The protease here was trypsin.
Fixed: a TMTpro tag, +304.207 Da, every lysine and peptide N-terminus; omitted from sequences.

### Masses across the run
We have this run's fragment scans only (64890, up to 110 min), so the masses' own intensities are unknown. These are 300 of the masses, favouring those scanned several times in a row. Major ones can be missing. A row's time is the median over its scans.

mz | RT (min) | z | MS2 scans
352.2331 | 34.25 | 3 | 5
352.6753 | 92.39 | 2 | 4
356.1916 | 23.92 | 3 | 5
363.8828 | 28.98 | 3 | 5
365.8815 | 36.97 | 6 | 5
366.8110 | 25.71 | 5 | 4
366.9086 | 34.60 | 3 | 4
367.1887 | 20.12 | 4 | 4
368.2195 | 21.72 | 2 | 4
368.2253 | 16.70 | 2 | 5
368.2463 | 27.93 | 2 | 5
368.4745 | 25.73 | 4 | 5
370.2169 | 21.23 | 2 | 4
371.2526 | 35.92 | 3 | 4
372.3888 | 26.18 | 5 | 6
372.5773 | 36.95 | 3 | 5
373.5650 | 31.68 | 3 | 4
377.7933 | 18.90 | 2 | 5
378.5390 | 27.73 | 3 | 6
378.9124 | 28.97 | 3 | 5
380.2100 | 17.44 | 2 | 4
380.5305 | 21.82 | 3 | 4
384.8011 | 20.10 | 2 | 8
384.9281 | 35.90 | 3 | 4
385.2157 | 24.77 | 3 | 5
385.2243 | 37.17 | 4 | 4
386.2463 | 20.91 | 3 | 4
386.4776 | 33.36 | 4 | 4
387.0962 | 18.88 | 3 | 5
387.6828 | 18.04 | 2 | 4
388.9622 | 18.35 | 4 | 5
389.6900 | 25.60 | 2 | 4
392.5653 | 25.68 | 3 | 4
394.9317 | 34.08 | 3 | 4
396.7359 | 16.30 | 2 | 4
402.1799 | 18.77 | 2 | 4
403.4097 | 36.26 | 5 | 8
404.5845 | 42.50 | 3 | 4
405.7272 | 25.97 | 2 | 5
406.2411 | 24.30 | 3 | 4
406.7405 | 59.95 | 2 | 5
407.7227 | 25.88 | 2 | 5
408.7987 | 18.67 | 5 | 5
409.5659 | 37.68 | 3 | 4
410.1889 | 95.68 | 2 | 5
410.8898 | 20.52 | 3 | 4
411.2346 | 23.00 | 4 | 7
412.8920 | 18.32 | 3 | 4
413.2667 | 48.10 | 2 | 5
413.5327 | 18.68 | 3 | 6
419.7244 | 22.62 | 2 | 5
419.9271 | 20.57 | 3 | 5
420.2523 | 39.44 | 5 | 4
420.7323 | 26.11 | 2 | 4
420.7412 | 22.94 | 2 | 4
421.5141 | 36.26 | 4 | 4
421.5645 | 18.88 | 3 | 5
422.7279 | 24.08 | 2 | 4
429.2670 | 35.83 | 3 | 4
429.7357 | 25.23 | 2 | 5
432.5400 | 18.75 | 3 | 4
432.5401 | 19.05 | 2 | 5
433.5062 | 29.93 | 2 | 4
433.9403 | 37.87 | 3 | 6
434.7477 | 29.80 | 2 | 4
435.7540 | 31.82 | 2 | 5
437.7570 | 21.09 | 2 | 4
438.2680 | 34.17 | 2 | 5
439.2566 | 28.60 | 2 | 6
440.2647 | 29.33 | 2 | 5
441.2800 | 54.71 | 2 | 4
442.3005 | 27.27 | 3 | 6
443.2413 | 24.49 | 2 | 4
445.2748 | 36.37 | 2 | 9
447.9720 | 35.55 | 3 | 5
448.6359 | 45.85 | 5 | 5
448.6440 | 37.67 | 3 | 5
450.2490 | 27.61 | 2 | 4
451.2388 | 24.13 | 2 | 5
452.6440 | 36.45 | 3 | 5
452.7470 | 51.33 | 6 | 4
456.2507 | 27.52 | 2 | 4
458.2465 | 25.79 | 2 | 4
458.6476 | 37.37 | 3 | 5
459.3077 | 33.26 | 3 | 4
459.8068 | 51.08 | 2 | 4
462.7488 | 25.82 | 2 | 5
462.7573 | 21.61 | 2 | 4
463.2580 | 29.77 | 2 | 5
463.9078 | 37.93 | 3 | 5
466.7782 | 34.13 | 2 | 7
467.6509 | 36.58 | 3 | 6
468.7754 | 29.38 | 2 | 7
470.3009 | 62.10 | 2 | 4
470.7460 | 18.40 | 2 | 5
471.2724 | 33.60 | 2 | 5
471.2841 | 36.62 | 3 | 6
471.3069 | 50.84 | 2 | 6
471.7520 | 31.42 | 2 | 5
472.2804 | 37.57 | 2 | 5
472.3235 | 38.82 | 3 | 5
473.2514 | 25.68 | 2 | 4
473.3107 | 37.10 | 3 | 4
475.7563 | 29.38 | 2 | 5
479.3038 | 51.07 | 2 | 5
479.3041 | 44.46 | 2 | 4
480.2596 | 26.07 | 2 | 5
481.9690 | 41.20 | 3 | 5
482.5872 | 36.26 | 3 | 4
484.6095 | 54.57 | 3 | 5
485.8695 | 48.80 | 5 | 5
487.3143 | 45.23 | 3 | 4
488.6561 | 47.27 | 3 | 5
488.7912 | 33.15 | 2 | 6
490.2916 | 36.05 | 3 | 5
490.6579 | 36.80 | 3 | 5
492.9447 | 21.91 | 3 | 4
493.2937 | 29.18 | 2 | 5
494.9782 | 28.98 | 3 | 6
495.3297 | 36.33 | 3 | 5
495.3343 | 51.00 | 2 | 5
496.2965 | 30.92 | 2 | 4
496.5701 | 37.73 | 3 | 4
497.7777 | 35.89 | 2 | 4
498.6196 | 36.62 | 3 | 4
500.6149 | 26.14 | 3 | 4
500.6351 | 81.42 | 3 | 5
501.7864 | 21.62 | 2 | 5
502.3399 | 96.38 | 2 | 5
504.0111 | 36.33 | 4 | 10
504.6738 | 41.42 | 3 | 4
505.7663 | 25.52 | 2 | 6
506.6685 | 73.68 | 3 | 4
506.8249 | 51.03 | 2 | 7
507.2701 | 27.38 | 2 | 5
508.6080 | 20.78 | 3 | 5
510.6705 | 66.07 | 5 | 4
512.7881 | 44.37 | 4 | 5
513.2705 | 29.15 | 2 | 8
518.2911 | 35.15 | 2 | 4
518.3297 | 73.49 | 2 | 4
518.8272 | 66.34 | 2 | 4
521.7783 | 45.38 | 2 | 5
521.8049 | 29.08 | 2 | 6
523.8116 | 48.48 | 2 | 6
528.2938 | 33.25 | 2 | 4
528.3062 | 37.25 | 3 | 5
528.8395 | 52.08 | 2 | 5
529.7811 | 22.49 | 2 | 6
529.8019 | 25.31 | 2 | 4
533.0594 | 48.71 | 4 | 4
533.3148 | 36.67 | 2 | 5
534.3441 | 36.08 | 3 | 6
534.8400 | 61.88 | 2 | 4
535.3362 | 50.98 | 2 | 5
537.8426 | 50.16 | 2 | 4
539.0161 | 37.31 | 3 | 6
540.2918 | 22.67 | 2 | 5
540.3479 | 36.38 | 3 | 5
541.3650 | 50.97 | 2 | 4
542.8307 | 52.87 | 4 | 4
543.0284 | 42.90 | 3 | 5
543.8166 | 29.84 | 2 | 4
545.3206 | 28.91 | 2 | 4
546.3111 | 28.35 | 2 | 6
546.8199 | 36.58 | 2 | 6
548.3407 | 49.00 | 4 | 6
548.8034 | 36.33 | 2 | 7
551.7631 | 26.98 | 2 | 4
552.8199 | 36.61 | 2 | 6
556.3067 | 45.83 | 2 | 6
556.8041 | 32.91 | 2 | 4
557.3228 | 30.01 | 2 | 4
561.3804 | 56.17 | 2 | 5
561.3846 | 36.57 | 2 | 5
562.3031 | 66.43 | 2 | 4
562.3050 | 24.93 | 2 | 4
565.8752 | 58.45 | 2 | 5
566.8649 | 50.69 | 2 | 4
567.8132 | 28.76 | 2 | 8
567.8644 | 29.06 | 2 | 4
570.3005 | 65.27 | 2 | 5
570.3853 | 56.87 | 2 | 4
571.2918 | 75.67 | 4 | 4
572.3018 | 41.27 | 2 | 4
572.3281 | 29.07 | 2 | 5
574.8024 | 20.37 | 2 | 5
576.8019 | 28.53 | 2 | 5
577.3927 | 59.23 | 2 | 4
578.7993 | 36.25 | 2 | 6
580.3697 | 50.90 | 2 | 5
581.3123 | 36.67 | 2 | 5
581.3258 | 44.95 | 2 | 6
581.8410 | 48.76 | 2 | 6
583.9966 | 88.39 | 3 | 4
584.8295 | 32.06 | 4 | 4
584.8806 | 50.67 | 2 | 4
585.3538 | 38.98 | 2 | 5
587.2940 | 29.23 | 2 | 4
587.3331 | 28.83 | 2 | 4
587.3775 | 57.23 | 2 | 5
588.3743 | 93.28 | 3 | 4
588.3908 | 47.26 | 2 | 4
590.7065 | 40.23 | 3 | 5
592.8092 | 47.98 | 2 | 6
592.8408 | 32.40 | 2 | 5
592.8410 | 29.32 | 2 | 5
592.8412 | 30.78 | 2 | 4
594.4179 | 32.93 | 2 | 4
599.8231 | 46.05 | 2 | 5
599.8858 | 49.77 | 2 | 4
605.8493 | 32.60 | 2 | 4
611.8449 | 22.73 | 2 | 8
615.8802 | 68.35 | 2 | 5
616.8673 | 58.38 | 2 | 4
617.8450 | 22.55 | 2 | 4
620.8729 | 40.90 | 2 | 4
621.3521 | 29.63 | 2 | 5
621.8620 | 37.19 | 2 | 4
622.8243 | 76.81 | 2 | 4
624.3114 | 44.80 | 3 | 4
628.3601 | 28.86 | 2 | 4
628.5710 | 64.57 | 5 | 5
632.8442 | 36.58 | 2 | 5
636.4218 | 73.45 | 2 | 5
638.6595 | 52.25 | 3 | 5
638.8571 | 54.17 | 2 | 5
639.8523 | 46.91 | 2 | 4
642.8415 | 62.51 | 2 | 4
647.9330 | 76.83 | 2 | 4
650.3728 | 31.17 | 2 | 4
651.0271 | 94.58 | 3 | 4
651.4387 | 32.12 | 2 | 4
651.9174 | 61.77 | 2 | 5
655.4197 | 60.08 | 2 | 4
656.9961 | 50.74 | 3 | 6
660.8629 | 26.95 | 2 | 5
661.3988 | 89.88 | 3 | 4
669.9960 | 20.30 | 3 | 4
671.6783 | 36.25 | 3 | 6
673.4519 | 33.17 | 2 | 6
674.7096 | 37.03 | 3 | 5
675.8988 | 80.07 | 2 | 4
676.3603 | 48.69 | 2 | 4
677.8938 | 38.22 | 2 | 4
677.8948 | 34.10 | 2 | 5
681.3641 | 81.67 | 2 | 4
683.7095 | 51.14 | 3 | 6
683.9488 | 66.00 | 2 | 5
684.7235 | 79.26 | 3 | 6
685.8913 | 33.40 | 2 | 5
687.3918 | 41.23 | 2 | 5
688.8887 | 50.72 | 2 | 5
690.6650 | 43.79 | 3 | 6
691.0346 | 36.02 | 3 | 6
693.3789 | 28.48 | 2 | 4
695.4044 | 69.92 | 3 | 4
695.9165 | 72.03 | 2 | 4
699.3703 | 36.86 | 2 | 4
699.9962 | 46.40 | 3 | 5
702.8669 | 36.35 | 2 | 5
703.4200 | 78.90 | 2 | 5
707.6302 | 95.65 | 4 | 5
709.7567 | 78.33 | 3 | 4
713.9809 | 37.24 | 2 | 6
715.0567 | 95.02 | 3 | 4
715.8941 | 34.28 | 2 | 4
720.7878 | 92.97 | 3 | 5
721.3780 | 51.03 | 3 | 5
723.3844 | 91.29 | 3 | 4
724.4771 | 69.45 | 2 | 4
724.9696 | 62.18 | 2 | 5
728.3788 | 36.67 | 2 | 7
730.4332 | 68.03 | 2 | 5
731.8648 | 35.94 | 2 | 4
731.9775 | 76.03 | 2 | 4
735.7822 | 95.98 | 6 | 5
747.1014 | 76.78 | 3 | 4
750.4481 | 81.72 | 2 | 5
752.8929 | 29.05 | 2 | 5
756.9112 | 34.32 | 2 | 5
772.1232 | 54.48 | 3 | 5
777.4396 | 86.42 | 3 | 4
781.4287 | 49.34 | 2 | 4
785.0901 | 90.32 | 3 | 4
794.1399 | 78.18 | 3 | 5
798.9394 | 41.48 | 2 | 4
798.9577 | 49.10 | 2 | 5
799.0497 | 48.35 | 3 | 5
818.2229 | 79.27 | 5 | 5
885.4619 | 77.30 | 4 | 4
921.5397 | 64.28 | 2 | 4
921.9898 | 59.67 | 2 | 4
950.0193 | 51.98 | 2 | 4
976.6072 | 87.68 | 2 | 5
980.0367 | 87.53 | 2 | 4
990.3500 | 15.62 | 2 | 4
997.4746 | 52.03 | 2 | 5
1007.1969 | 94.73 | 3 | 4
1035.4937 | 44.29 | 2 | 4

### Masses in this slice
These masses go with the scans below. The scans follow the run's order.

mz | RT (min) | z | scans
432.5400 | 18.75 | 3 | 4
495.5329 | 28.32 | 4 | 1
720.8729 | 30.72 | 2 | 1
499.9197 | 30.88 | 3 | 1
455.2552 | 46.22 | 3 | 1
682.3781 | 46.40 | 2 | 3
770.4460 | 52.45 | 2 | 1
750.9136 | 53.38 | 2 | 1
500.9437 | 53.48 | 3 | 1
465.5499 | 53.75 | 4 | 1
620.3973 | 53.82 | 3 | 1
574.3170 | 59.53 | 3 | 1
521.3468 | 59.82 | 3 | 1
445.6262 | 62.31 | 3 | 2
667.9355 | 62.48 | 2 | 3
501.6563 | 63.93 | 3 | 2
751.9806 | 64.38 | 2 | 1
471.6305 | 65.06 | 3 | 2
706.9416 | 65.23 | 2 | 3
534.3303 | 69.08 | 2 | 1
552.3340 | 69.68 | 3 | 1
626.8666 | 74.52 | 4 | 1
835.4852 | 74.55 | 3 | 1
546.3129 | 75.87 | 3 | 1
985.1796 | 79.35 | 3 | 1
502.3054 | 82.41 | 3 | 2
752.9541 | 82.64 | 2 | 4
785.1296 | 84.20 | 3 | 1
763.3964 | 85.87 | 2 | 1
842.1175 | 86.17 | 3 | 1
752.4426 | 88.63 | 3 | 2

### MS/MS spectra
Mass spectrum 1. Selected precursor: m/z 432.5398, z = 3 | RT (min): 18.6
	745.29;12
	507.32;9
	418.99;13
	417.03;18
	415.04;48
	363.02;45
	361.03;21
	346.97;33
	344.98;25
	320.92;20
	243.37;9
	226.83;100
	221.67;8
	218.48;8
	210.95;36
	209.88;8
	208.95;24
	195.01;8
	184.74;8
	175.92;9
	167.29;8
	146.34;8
Explained peaks: no assignments
Peptide matches: none found

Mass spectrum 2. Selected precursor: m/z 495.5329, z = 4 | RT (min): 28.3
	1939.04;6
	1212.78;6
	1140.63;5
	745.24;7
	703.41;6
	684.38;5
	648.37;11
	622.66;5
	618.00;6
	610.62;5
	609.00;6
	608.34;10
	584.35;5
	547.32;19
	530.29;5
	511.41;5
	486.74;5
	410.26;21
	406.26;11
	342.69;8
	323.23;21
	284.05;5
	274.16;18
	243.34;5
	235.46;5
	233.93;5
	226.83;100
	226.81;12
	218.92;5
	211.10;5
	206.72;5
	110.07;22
Explained peaks: no assignments
Peptide matches: none found

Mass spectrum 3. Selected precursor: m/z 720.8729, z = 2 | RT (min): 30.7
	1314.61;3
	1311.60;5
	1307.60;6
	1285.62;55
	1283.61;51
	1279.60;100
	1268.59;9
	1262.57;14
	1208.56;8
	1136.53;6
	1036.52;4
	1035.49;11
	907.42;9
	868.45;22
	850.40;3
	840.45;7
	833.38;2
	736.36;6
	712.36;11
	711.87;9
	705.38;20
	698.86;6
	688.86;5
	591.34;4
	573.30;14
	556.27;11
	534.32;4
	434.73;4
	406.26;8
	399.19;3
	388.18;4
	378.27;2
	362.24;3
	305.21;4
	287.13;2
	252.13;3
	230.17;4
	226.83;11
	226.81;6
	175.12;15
Explained peaks:
175.12  y1
287.13  y2-NH3
305.21  cleaved tag
378.27  a1
388.18  y3-NH3
399.19  int. PATE
406.26  b1
534.32  b2
556.27  y5-NH3
573.30  y5
591.34  b3
705.38  b4
711.87  precursor-H2O++
712.36  precursor-NH3++
736.36  y6
833.38  y7-NH3
840.45  a5
850.40  y7
868.45  b5
907.42  y8
1035.49  y9
Peptide matches:
#1 TQGNYPATER - 99%

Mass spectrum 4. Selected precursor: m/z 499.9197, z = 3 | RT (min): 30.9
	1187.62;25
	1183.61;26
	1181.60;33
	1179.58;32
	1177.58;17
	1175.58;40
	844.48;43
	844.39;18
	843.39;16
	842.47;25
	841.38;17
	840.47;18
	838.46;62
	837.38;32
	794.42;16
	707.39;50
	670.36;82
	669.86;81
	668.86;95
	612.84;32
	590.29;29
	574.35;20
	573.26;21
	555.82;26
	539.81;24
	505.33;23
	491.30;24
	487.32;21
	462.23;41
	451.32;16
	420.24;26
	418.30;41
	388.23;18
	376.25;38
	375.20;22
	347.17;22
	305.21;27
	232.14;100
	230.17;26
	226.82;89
Explained peaks:
305.21  cleaved tag
375.20  y3
418.30  b1
462.23  y4
487.32  b2-H2O
505.33  b2
573.26  y5-NH3
574.35  b3-H2O
590.29  y5
707.39  b4
794.42  b5
Peptide matches:
#1 LSSDSNQSAER - 99%

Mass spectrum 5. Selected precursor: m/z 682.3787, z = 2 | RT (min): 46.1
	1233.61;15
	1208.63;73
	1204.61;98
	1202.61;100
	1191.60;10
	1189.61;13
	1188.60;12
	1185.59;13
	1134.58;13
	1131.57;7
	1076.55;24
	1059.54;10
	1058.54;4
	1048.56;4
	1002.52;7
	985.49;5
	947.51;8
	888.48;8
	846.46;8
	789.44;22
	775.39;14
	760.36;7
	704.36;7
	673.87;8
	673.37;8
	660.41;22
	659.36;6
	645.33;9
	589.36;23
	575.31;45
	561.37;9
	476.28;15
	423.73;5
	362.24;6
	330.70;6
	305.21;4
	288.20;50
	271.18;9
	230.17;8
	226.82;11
Explained peaks:
271.18  y2-NH3
288.20  y2
305.21  cleaved tag
362.24  b1
476.28  b2
561.37  a3
575.31  y5
589.36  b3
660.41  b4
673.37  precursor-H2O++
673.87  precursor-NH3++
704.36  y6
775.39  y7
789.44  b5
846.46  b6
888.48  y8
947.51  b7
985.49  y9-NH3
1002.52  y9
1048.56  a8
1058.54  b8-H2O
1076.55  b8
Peptide matches:
#1 GNIAEGTELR - 99%

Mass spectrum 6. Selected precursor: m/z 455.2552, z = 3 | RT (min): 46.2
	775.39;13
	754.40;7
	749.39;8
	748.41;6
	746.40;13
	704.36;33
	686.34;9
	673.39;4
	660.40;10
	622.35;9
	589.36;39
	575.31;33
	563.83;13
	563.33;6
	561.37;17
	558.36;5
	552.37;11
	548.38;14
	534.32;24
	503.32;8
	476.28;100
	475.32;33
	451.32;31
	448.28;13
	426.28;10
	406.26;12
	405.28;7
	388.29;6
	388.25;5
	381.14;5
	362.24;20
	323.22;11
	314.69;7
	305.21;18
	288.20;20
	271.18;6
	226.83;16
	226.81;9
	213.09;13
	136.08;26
The same neutral mass as scan 5, at another charge and at about the same time. Recurring here: scan 5's b1, b2, b3, b4, y2, y5, y6 and y7.
Explained peaks:
271.18  y2-NH3
288.20  y2
305.21  cleaved tag
362.24  b1
448.28  a2
476.28  b2
561.37  a3
575.31  y5
589.36  b3
660.40  b4
686.34  y6-H2O
704.36  y6
775.39  y7
Peptide matches:
#1 GNIAEGTELR - 99%

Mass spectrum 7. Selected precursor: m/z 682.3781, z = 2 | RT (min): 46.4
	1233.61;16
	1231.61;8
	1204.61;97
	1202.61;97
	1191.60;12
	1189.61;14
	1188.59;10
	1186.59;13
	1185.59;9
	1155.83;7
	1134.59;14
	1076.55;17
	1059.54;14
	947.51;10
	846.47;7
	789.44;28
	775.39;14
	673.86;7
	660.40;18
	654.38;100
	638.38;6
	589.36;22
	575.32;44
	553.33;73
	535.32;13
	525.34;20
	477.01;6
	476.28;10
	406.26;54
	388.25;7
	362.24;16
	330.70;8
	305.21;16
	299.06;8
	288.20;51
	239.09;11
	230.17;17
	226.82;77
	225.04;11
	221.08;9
Same precursor as scan 5 and at about the same time. Recurring here: scan 5's b4, b5, b6, b7, b8, y2, y5 and y7.
Explained peaks:
288.20  y2
305.21  cleaved tag
362.24  b1
476.28  b2
575.32  y5
589.36  b3
660.40  b4
673.86  precursor-NH3++
775.39  y7
789.44  b5
846.47  b6
947.51  b7
1076.55  b8
Peptide matches:
#1 GNIAEGTELR - 99%

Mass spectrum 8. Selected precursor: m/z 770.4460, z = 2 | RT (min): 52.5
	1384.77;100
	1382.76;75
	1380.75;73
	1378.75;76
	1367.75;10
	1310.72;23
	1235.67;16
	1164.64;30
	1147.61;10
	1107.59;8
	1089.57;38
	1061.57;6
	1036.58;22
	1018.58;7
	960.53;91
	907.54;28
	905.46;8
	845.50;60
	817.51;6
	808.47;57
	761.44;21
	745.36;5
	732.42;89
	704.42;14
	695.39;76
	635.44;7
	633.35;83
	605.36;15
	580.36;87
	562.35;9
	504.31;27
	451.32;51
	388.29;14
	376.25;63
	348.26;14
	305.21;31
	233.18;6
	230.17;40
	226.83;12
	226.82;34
Explained peaks:
305.21  cleaved tag
348.26  a1
376.25  b1
451.32  y1
504.31  b2
562.35  y2-H2O
580.36  y2
605.36  a3
633.35  b3
695.39  y3
704.42  a4
732.42  b4
761.44  precursor-H2O++
808.47  y4
817.51  a5
845.50  b5
907.54  y5
960.53  b6
1018.58  y6-H2O
1036.58  y6
1089.57  b7
1147.61  y7-NH3
1164.64  y7
Peptide matches:
#1 AQEVIDEK - 99%

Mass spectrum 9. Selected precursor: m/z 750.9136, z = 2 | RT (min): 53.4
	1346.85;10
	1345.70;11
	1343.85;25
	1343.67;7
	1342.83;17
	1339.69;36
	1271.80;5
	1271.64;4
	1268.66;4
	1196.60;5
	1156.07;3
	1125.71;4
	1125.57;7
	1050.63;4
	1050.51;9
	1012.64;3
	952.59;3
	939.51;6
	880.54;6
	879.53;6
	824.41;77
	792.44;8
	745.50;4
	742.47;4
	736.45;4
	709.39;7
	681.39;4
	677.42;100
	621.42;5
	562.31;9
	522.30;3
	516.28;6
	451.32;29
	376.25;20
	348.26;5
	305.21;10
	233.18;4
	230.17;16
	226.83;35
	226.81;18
Explained peaks:
305.21  cleaved tag
348.26  a1
376.25  b1
451.32  y1
562.31  b3
677.42  y3
681.39  a4
709.39  b4
792.44  y4
824.41  b5
939.51  y5
1050.51  b7
1125.57  y7
Peptide matches:
#1 AGEFDPEK - 99%

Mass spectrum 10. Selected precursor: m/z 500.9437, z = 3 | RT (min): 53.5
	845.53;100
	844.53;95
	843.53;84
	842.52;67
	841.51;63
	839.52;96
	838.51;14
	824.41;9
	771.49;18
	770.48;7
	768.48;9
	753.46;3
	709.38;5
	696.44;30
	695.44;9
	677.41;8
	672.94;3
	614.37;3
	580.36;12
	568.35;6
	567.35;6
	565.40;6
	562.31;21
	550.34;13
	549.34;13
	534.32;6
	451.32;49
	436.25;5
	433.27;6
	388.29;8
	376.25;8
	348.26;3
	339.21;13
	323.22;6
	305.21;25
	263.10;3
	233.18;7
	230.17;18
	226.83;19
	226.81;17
Same neutral mass as scan 9, at another charge and at about the same time. Recurring here: that scan's b1, b3, b4, b5, y1 and y3.
Explained peaks:
305.21  cleaved tag
339.21  y3++
348.26  a1
376.25  b1
433.27  b2
451.32  y1
534.32  a3
562.31  b3
580.36  y2
677.41  y3
709.38  b4
824.41  b5
Peptide matches:
#1 AGEFDPEK - 99%

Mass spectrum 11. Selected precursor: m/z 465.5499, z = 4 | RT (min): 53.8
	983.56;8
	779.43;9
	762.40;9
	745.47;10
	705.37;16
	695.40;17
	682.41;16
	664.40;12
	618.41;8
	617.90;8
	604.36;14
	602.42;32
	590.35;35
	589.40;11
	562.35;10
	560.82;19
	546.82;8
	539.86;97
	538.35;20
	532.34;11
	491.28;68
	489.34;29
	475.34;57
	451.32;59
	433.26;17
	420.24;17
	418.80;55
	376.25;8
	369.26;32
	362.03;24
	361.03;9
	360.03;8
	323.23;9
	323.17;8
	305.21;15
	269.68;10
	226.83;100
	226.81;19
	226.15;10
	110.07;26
Explained peaks:
269.68  y2++
305.21  cleaved tag
369.26  b1++
418.80  b2++
451.32  y1
475.34  b3++
538.35  y2
539.86  b4++
589.40  b5++
617.90  b6++
664.40  y4-H2O
682.41  y4
Peptide matches:
#1 KVIEVGSSK - 99%

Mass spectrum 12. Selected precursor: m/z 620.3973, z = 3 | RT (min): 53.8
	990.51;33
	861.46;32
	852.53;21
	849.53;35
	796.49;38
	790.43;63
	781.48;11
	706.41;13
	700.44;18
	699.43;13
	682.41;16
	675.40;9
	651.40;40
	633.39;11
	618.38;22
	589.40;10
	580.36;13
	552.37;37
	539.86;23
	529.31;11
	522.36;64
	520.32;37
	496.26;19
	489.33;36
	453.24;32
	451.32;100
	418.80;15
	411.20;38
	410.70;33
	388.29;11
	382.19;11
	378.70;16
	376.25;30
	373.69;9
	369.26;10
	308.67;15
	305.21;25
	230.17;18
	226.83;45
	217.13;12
Same neutral mass as scan 11, at another charge and at about the same time. Shared peaks include scan 11's b1++, b2++, b4++, b5++, y1 and y4.
Explained peaks:
305.21  cleaved tag
369.26  b1++
418.80  b2++
451.32  y1
539.86  b4++
589.40  b5++
682.41  y4
781.48  y5
Peptide matches:
#1 KVIEVGSSK - 99%

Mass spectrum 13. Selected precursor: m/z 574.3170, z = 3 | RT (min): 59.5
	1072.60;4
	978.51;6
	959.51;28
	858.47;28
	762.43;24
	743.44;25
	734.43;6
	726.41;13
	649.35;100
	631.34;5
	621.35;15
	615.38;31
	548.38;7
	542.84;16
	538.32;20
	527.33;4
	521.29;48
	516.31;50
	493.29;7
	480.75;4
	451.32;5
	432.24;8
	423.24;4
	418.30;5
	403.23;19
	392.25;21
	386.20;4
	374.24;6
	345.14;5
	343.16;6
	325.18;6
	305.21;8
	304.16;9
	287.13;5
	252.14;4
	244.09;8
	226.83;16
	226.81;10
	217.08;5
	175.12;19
Explained peaks:
175.12  y1
217.08  int. TD
244.09  int. DQ
287.13  y2-NH3
304.16  y2
305.21  cleaved tag
343.16  int. DQV
345.14  int. TDQ
386.20  y3-NH3
392.25  b1
403.23  y3
493.29  a2
516.31  y4
521.29  b2
615.38  y5
621.35  a3
631.34  b3-H2O
649.35  b3
726.41  y6-NH3
734.43  a4
743.44  y6
762.43  b4
858.47  y7
959.51  y8
978.51  b6
1072.60  y9
Peptide matches:
#1 SEQLTDQVLVER - 99%

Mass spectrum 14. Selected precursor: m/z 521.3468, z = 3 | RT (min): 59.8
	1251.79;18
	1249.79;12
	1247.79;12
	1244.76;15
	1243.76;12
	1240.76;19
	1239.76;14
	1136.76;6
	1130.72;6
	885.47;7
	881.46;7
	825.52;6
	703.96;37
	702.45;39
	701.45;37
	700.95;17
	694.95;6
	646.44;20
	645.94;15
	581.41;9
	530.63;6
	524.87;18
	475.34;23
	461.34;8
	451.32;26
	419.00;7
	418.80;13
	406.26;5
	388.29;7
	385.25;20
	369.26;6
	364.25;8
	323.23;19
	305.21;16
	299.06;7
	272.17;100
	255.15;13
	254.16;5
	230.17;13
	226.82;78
Explained peaks:
254.16  y2-H2O
255.15  y2-NH3
272.17  y2
305.21  cleaved tag
369.26  b1++
418.80  b2++
475.34  b3++
524.87  b4++
581.41  b5++
645.94  b6++
646.44  b6++ isotope
825.52  y7
Peptide matches:
#1 KVIVLEPR - 95%

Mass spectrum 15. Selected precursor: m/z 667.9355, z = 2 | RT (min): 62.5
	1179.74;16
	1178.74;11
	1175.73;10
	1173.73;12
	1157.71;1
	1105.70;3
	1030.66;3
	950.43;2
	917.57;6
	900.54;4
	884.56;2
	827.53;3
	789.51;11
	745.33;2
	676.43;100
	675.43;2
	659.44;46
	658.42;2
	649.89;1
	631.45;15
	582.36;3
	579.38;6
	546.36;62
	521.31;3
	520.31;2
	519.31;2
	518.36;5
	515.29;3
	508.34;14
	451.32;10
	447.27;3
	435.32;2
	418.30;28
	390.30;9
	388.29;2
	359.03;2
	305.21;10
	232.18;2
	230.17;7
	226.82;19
Explained peaks:
305.21  cleaved tag
390.30  a1
418.30  b1
451.32  y1
508.34  y2
518.36  a2
546.36  b2
579.38  y3
631.45  a3
658.42  y4-H2O
659.44  b3
676.43  y4
789.51  y5
827.53  b5
884.56  b6
900.54  y6-NH3
917.57  y6
Peptide matches:
#1 LQIPAGK - 99%

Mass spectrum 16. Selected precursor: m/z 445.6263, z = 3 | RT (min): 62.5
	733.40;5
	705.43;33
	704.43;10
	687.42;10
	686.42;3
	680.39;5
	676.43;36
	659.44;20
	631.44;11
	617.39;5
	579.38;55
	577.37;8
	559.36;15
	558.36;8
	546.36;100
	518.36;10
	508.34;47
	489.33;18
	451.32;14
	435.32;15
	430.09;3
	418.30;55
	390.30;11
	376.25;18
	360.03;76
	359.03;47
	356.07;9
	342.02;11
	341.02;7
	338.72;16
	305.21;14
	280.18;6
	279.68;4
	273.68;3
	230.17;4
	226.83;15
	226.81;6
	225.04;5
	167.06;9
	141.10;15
The same neutral mass as scan 15, in a different charge state and at about the same time. Recurring here: that scan's b1, b2, b3, y1, y2, y3 and y4.
Explained peaks:
305.21  cleaved tag
338.72  y4++
390.30  a1
418.30  b1
451.32  y1
508.34  y2
518.36  a2
546.36  b2
579.38  y3
631.44  a3
659.44  b3
676.43  y4
Peptide matches:
#1 LQIPAGK - 99%

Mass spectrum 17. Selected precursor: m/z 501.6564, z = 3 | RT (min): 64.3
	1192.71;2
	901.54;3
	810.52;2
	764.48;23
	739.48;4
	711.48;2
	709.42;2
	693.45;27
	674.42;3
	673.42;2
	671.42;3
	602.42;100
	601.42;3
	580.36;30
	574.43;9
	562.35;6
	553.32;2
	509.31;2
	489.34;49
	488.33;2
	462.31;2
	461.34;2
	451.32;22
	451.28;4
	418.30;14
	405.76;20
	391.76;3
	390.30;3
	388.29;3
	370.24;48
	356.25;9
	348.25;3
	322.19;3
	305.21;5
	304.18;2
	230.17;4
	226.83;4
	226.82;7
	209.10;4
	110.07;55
Explained peaks:
110.07  immonium H
209.10  int. HA
305.21  cleaved tag
322.19  int. ALH
370.24  b4++
390.30  a1
405.76  b5++
418.30  b1
451.28  y5++
451.32  y1
461.34  a2
462.31  b6++
489.34  b2
562.35  y2-H2O
574.43  a3
580.36  y2
602.42  b3
693.45  y3
711.48  a4
739.48  b4
764.48  y4
810.52  b5
901.54  y5
Peptide matches:
#1 LALHALEK - 99%

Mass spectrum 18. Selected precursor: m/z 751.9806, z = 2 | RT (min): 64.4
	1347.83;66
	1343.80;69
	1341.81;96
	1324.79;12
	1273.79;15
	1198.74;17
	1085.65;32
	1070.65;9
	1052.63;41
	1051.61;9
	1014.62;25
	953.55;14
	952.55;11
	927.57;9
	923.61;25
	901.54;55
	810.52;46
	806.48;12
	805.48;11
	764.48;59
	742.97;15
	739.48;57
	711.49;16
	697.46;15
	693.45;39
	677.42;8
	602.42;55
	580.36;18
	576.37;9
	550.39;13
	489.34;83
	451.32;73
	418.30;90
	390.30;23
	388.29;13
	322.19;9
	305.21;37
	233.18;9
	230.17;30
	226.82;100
The same neutral mass as scan 17, at another charge and at about the same time. Recurring here: scan 17's b3, b4, b5, y1, y2, y3, y4 and y5.
Explained peaks:
305.21  cleaved tag
322.19  int. ALH
390.30  a1
418.30  b1
451.32  y1
489.34  b2
580.36  y2
602.42  b3
693.45  y3
711.49  a4
739.48  b4
742.97  precursor-H2O++
764.48  y4
810.52  b5
901.54  y5
923.61  b6
1014.62  y6
Peptide matches:
#1 LALHALEK - 99%
Further peaks fit a co-eluting peptide: LASTQFVK/2 at m/z 751.47, with y2 550.39, b3 576.37, b4 677.42, y3 697.46, b5 805.48, b6 952.55, b7 1051.61

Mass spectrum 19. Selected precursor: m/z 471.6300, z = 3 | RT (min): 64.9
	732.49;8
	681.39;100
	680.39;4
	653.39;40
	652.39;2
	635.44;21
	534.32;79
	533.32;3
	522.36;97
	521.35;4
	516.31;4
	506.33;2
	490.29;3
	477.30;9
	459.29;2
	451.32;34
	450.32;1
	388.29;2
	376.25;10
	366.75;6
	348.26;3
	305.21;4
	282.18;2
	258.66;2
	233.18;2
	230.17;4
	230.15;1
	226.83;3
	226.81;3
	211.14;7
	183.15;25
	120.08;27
Explained peaks:
120.08  immonium F
183.15  int. PI-CO
211.14  int. PI
282.18  int. PIA
305.21  cleaved tag
348.26  a1
366.75  y4++
376.25  b1
451.32  y1
459.29  b2-H2O
477.30  b2
506.33  a3
516.31  b3-H2O
522.36  y2
534.32  b3
635.44  y3
653.39  a4
681.39  b4
732.49  y4
Peptide matches:
#1 ATGFPIAK - 99%

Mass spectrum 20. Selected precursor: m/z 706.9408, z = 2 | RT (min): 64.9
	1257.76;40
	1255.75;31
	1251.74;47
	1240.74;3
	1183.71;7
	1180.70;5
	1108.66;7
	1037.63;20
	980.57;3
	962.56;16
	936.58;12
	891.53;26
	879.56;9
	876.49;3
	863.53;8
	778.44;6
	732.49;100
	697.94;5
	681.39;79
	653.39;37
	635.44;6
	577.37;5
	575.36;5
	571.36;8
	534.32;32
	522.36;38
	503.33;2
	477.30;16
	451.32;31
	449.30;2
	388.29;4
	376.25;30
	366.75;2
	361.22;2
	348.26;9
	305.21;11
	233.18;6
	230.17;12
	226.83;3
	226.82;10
The same neutral mass as scan 19, at another charge and at about the same time. Shared peaks include scan 19's b2, b3, b4, y1, y2, y3, y4 and y4++.
Explained peaks:
305.21  cleaved tag
348.26  a1
366.75  y4++
376.25  b1
449.30  a2
451.32  y1
477.30  b2
522.36  y2
534.32  b3
635.44  y3
653.39  a4
681.39  b4
697.94  precursor-H2O++
732.49  y4
778.44  b5
863.53  a6
879.56  y5
891.53  b6
936.58  y6
962.56  b7
1037.63  y7
Peptide matches:
#1 ATGFPIAK - 99%

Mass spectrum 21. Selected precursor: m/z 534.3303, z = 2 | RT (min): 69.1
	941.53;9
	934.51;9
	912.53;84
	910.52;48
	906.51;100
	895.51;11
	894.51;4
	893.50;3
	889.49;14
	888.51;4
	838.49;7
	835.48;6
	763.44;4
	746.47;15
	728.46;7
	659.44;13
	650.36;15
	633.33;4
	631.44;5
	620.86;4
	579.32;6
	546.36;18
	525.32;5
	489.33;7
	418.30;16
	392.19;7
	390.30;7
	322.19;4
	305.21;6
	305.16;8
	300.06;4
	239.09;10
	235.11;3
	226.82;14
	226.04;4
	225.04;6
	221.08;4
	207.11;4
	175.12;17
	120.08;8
Explained peaks:
120.08  immonium F
175.12  y1
305.16  y2-NH3
305.21  cleaved tag
322.19  y2
390.30  a1
392.19  y3-NH3
418.30  b1
489.33  b2
525.32  precursor-H2O++
546.36  b3
579.32  y5
631.44  a4
633.33  y6-NH3
650.36  y6
659.44  b4
728.46  b5-H2O
746.47  b5
Peptide matches:
#1 IAGLSFR - 99%

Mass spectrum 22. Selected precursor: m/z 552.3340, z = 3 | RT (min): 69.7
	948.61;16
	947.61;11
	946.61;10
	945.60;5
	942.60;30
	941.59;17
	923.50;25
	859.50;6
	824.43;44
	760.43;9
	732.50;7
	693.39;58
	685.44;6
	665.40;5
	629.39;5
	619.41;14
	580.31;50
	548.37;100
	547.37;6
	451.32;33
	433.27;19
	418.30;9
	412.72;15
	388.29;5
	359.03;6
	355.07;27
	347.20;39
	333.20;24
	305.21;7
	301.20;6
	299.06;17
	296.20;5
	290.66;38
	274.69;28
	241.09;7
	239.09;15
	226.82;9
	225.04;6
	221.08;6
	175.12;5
Explained peaks:
274.69  y2++
305.21  cleaved tag
433.27  b1
451.32  y1
548.37  y2
580.31  b2
619.41  y3
629.39  b3-CH4SO
665.40  a3
693.39  b3
732.50  y4
760.43  b4-CH4SO
824.43  b4
859.50  b5-CH4SO
923.50  b5
Peptide matches:
#1 QM[Oxidation]IMVLAPK - 99%

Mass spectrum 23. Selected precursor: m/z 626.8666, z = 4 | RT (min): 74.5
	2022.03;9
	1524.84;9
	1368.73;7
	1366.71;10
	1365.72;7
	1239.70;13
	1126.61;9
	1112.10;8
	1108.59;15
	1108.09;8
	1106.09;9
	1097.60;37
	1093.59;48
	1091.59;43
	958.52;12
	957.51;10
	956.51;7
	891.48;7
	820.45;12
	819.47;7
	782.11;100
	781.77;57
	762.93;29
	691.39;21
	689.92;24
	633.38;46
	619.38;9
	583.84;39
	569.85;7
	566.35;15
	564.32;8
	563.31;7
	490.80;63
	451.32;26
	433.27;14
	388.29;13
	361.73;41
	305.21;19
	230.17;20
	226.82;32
Explained peaks:
305.21  cleaved tag
361.73  y3++
433.27  b1
451.32  y1
490.80  b3++
566.35  y2
583.84  b4++
633.38  b5++
689.92  b6++
762.93  y10++
819.47  y4-H2O
891.48  y5-NH3
1126.61  y7
1239.70  y8
1524.84  y10
Peptide matches:
#1 QKDWVLAFADRDK - 99%

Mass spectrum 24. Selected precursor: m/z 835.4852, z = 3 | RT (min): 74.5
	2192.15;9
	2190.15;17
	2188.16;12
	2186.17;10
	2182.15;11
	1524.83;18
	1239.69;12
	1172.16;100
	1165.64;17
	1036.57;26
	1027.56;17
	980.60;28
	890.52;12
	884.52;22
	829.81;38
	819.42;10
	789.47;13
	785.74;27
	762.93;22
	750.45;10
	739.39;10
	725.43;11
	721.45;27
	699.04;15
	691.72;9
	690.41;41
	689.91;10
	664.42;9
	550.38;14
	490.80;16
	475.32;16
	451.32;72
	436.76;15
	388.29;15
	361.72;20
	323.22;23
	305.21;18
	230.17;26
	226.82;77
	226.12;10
Same neutral mass as scan 23, in a different charge state and at about the same time. Recurring here: scan 23's b3++, b6++, y1, y3++, y8, y10 and y10++.
Explained peaks:
305.21  cleaved tag
361.72  y3++
451.32  y1
490.80  b3++
689.91  b6++
725.43  b7++
762.93  y10++
829.81  precursor-NH3+++
980.60  b3
1027.56  b12++
1036.57  y12++
1239.69  y8
1524.83  y10
Peptide matches:
#1 QKDWVLAFADRDK - 99%

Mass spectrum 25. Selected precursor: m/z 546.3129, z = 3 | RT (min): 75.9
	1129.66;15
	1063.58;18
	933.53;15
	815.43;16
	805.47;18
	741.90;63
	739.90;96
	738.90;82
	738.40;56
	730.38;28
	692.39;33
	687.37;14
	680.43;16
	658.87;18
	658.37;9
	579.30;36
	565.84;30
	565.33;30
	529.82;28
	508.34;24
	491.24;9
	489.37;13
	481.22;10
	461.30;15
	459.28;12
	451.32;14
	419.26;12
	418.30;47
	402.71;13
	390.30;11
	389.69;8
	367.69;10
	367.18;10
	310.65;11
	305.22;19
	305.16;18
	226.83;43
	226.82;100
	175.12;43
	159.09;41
Explained peaks:
159.09  immonium W
175.12  y1
305.16  y2-NH3
305.22  cleaved tag
419.26  b1
491.24  y3-NH3
529.82  b6++
565.33  b7++
565.84  b7++ isotope
579.30  y4
658.37  b8++
687.37  b3-NH3
692.39  y5
805.47  y6
815.43  b4-NH3
933.53  y7
1129.66  b7
Peptide matches:
#1 NREQILAWFR - 99%

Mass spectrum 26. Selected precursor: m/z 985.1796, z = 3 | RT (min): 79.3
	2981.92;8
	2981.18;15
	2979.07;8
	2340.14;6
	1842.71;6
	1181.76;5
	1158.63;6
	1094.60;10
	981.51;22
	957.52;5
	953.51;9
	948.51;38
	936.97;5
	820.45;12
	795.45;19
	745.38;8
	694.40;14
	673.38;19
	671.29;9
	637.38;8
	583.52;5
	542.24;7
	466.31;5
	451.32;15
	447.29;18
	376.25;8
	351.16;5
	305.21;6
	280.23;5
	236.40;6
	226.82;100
Explained peaks:
305.21  cleaved tag
376.25  b1
447.29  b2
451.32  y1
542.24  int. PLSED
637.38  y3
671.29  int. PLSEDE
673.38  b4
694.40  y4
795.45  y5
820.45  b5
948.51  b6
981.51  y7
1094.60  y8
Peptide matches:
#1 AAPEFQPLSEDELQLGETGGEK - 99%

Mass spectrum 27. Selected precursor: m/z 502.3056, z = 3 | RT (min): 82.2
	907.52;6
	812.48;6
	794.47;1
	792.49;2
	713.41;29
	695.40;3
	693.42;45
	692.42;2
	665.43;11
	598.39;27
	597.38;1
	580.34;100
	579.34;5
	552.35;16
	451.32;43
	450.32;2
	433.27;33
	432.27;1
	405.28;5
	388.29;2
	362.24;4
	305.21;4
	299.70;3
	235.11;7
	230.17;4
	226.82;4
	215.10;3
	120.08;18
Explained peaks:
120.08  immonium F
215.10  int. VD
299.70  y2++
305.21  cleaved tag
362.24  b1
405.28  a2
433.27  b2
451.32  y1
552.35  a3
580.34  b3
598.39  y2
665.43  a4
693.42  b4
695.40  y3-H2O
713.41  y3
792.49  b5
794.47  y4-H2O
812.48  y4
907.52  b6
Peptide matches:
#1 GAFIVDFK - 99%

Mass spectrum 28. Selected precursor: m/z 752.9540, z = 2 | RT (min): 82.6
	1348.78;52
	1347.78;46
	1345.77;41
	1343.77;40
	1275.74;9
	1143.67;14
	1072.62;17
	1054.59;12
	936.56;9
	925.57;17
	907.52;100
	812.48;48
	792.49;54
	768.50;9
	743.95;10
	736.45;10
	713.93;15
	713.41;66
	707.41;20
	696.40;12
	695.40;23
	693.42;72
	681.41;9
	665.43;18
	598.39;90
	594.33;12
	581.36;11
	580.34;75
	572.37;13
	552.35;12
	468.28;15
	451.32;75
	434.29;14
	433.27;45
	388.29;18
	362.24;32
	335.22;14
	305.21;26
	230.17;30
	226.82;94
Same neutral mass as scan 27, at another charge and at about the same time. The peaks in common include that scan's b3, b4, b5, b6, y1, y2, y3 and y4.
Explained peaks:
305.21  cleaved tag
362.24  b1
433.27  b2
451.32  y1
552.35  a3
580.34  b3
581.36  y2-NH3
598.39  y2
665.43  a4
693.42  b4
695.40  y3-H2O
713.41  y3
743.95  precursor-H2O++
792.49  b5
812.48  y4
907.52  b6
925.57  y5
1054.59  b7
1143.67  y7
Peptide matches:
#1 GAFIVDFK - 99%

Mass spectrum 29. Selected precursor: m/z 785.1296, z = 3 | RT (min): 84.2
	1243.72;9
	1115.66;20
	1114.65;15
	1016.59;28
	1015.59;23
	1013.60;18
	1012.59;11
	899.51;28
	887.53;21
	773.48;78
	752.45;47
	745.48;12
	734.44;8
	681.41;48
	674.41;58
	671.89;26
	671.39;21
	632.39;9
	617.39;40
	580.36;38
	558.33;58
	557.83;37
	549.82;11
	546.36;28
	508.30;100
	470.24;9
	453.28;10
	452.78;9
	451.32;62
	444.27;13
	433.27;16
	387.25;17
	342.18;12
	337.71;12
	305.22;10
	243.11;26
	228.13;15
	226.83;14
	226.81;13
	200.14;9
Explained peaks:
200.14  int. QV-CO
228.13  int. QV
243.11  int. NQ
305.22  cleaved tag
342.18  int. VNQ
433.27  b1
451.32  y1
470.24  int. NQVQ
546.36  b2
580.36  y2
617.39  b3
674.41  b4
681.41  y3
734.44  y4-H2O
745.48  a5
752.45  y4
773.48  b5
887.53  b6
899.51  y5
1012.59  y6
1015.59  b7
1016.59  b7 isotope
1114.65  b8
1115.66  b8 isotope
Peptide matches:
#1 QLAGVNQVQVLFATEK - 99%

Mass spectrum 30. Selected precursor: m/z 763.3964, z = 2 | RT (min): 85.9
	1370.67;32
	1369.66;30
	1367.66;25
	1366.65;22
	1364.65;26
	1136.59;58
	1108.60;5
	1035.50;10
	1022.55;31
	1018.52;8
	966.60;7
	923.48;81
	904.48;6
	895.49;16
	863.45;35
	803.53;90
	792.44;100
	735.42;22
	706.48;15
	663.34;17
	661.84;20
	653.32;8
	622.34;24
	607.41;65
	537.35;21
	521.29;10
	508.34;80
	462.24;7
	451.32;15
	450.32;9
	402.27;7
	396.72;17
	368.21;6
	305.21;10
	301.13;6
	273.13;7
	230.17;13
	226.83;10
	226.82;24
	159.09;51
Explained peaks:
159.09  immonium W
305.21  cleaved tag
663.34  b3
863.45  y6
904.48  b5
1018.52  b6
1035.50  y8
Peptide matches:
#1 WGDIQNFWR - 90%
Further peaks fit a co-eluting peptide: SETLGMVNWYPVVGK/3 at m/z 763.42, with y1 451.32, y2 508.34, b2 521.29, y3 607.41, b3 622.34, y4 706.48, b4 735.42, b5 792.44, y5 803.53, b6 923.48, y6 966.60, b7 1022.55, b8 1136.59

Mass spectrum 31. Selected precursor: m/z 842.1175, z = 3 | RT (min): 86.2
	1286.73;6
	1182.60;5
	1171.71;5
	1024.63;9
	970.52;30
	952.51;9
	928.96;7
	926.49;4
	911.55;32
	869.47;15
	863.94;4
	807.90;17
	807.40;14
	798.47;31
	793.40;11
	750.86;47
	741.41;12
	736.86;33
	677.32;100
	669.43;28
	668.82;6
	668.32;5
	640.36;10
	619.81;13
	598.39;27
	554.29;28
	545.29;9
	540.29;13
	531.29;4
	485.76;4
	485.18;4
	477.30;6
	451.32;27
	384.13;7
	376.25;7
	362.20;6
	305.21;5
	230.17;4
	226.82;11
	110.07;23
Explained peaks:
110.07  immonium H
305.21  cleaved tag
376.25  b1
384.13  int. HMD
451.32  y1
477.30  b2
485.18  int. THMD
545.29  b7-H2O++
554.29  b7++
598.39  y2
619.81  b8++
640.36  b3
668.32  b9-H2O++
668.82  b9-NH3++
669.43  y3
677.32  b9++
741.41  b4
750.86  b10++
798.47  y4
807.40  b11++
807.90  b11++ isotope
863.94  b12++
869.47  b5
911.55  y5
952.51  b6-H2O
970.52  b6
1024.63  y6
1171.71  y7
1286.73  y8
Peptide matches:
#1 ATYTQTHMDFIIEAFK - 99%

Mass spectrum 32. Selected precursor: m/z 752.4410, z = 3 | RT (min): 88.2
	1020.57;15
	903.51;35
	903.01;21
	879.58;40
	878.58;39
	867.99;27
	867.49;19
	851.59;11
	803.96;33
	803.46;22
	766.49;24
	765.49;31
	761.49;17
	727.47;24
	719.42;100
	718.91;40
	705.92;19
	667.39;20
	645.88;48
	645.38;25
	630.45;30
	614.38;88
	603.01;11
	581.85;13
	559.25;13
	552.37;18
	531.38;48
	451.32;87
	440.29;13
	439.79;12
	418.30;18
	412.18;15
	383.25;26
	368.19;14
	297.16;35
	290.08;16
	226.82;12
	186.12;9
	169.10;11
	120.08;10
Explained peaks:
418.30  b1
451.32  y1
531.38  b2
552.37  y2
630.45  b3
667.39  y3
761.49  b4
1020.57  b7
Peptide matches:
#1 ILVMSN[Deamidated]GLVSGIVDTK - 95%

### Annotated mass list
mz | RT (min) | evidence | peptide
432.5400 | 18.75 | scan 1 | not assigned
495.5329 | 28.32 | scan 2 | not assigned
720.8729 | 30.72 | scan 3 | TQGNYPATER
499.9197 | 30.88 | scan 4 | LSSDSNQSAER
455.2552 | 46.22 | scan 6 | GNIAEGTELR
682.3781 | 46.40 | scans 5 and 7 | GNIAEGTELR
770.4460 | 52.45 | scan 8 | AQEVIDEK
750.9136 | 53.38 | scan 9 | AGEFDPEK
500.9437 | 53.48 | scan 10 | AGEFDPEK
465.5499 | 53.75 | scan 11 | KVIEVGSSK
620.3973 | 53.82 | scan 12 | KVIEVGSSK
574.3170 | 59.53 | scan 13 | SEQLTDQVLVER
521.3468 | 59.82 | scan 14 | KVIVLEPR
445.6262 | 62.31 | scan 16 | LQIPAGK
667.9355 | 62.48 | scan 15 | LQIPAGK
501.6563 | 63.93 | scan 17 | LALHALEK
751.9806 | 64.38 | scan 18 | LALHALEK
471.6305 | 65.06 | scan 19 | ATGFPIAK
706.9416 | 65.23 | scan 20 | ATGFPIAK
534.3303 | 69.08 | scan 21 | IAGLSFR
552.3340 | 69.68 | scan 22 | QM[Oxidation]IMVLAPK
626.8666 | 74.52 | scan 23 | QKDWVLAFADRDK
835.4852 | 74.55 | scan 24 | QKDWVLAFADRDK
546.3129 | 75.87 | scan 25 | NREQILAWFR
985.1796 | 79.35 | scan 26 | AAPEFQPLSEDELQLGETGGEK
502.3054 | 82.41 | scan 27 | GAFIVDFK
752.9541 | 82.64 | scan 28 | GAFIVDFK
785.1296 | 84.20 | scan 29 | QLAGVNQVQVLFATEK
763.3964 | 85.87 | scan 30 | WGDIQNFWR
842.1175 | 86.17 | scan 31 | ATYTQTHMDFIIEAFK
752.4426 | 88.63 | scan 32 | ILVMSN[Deamidated]GLVSGIVDTK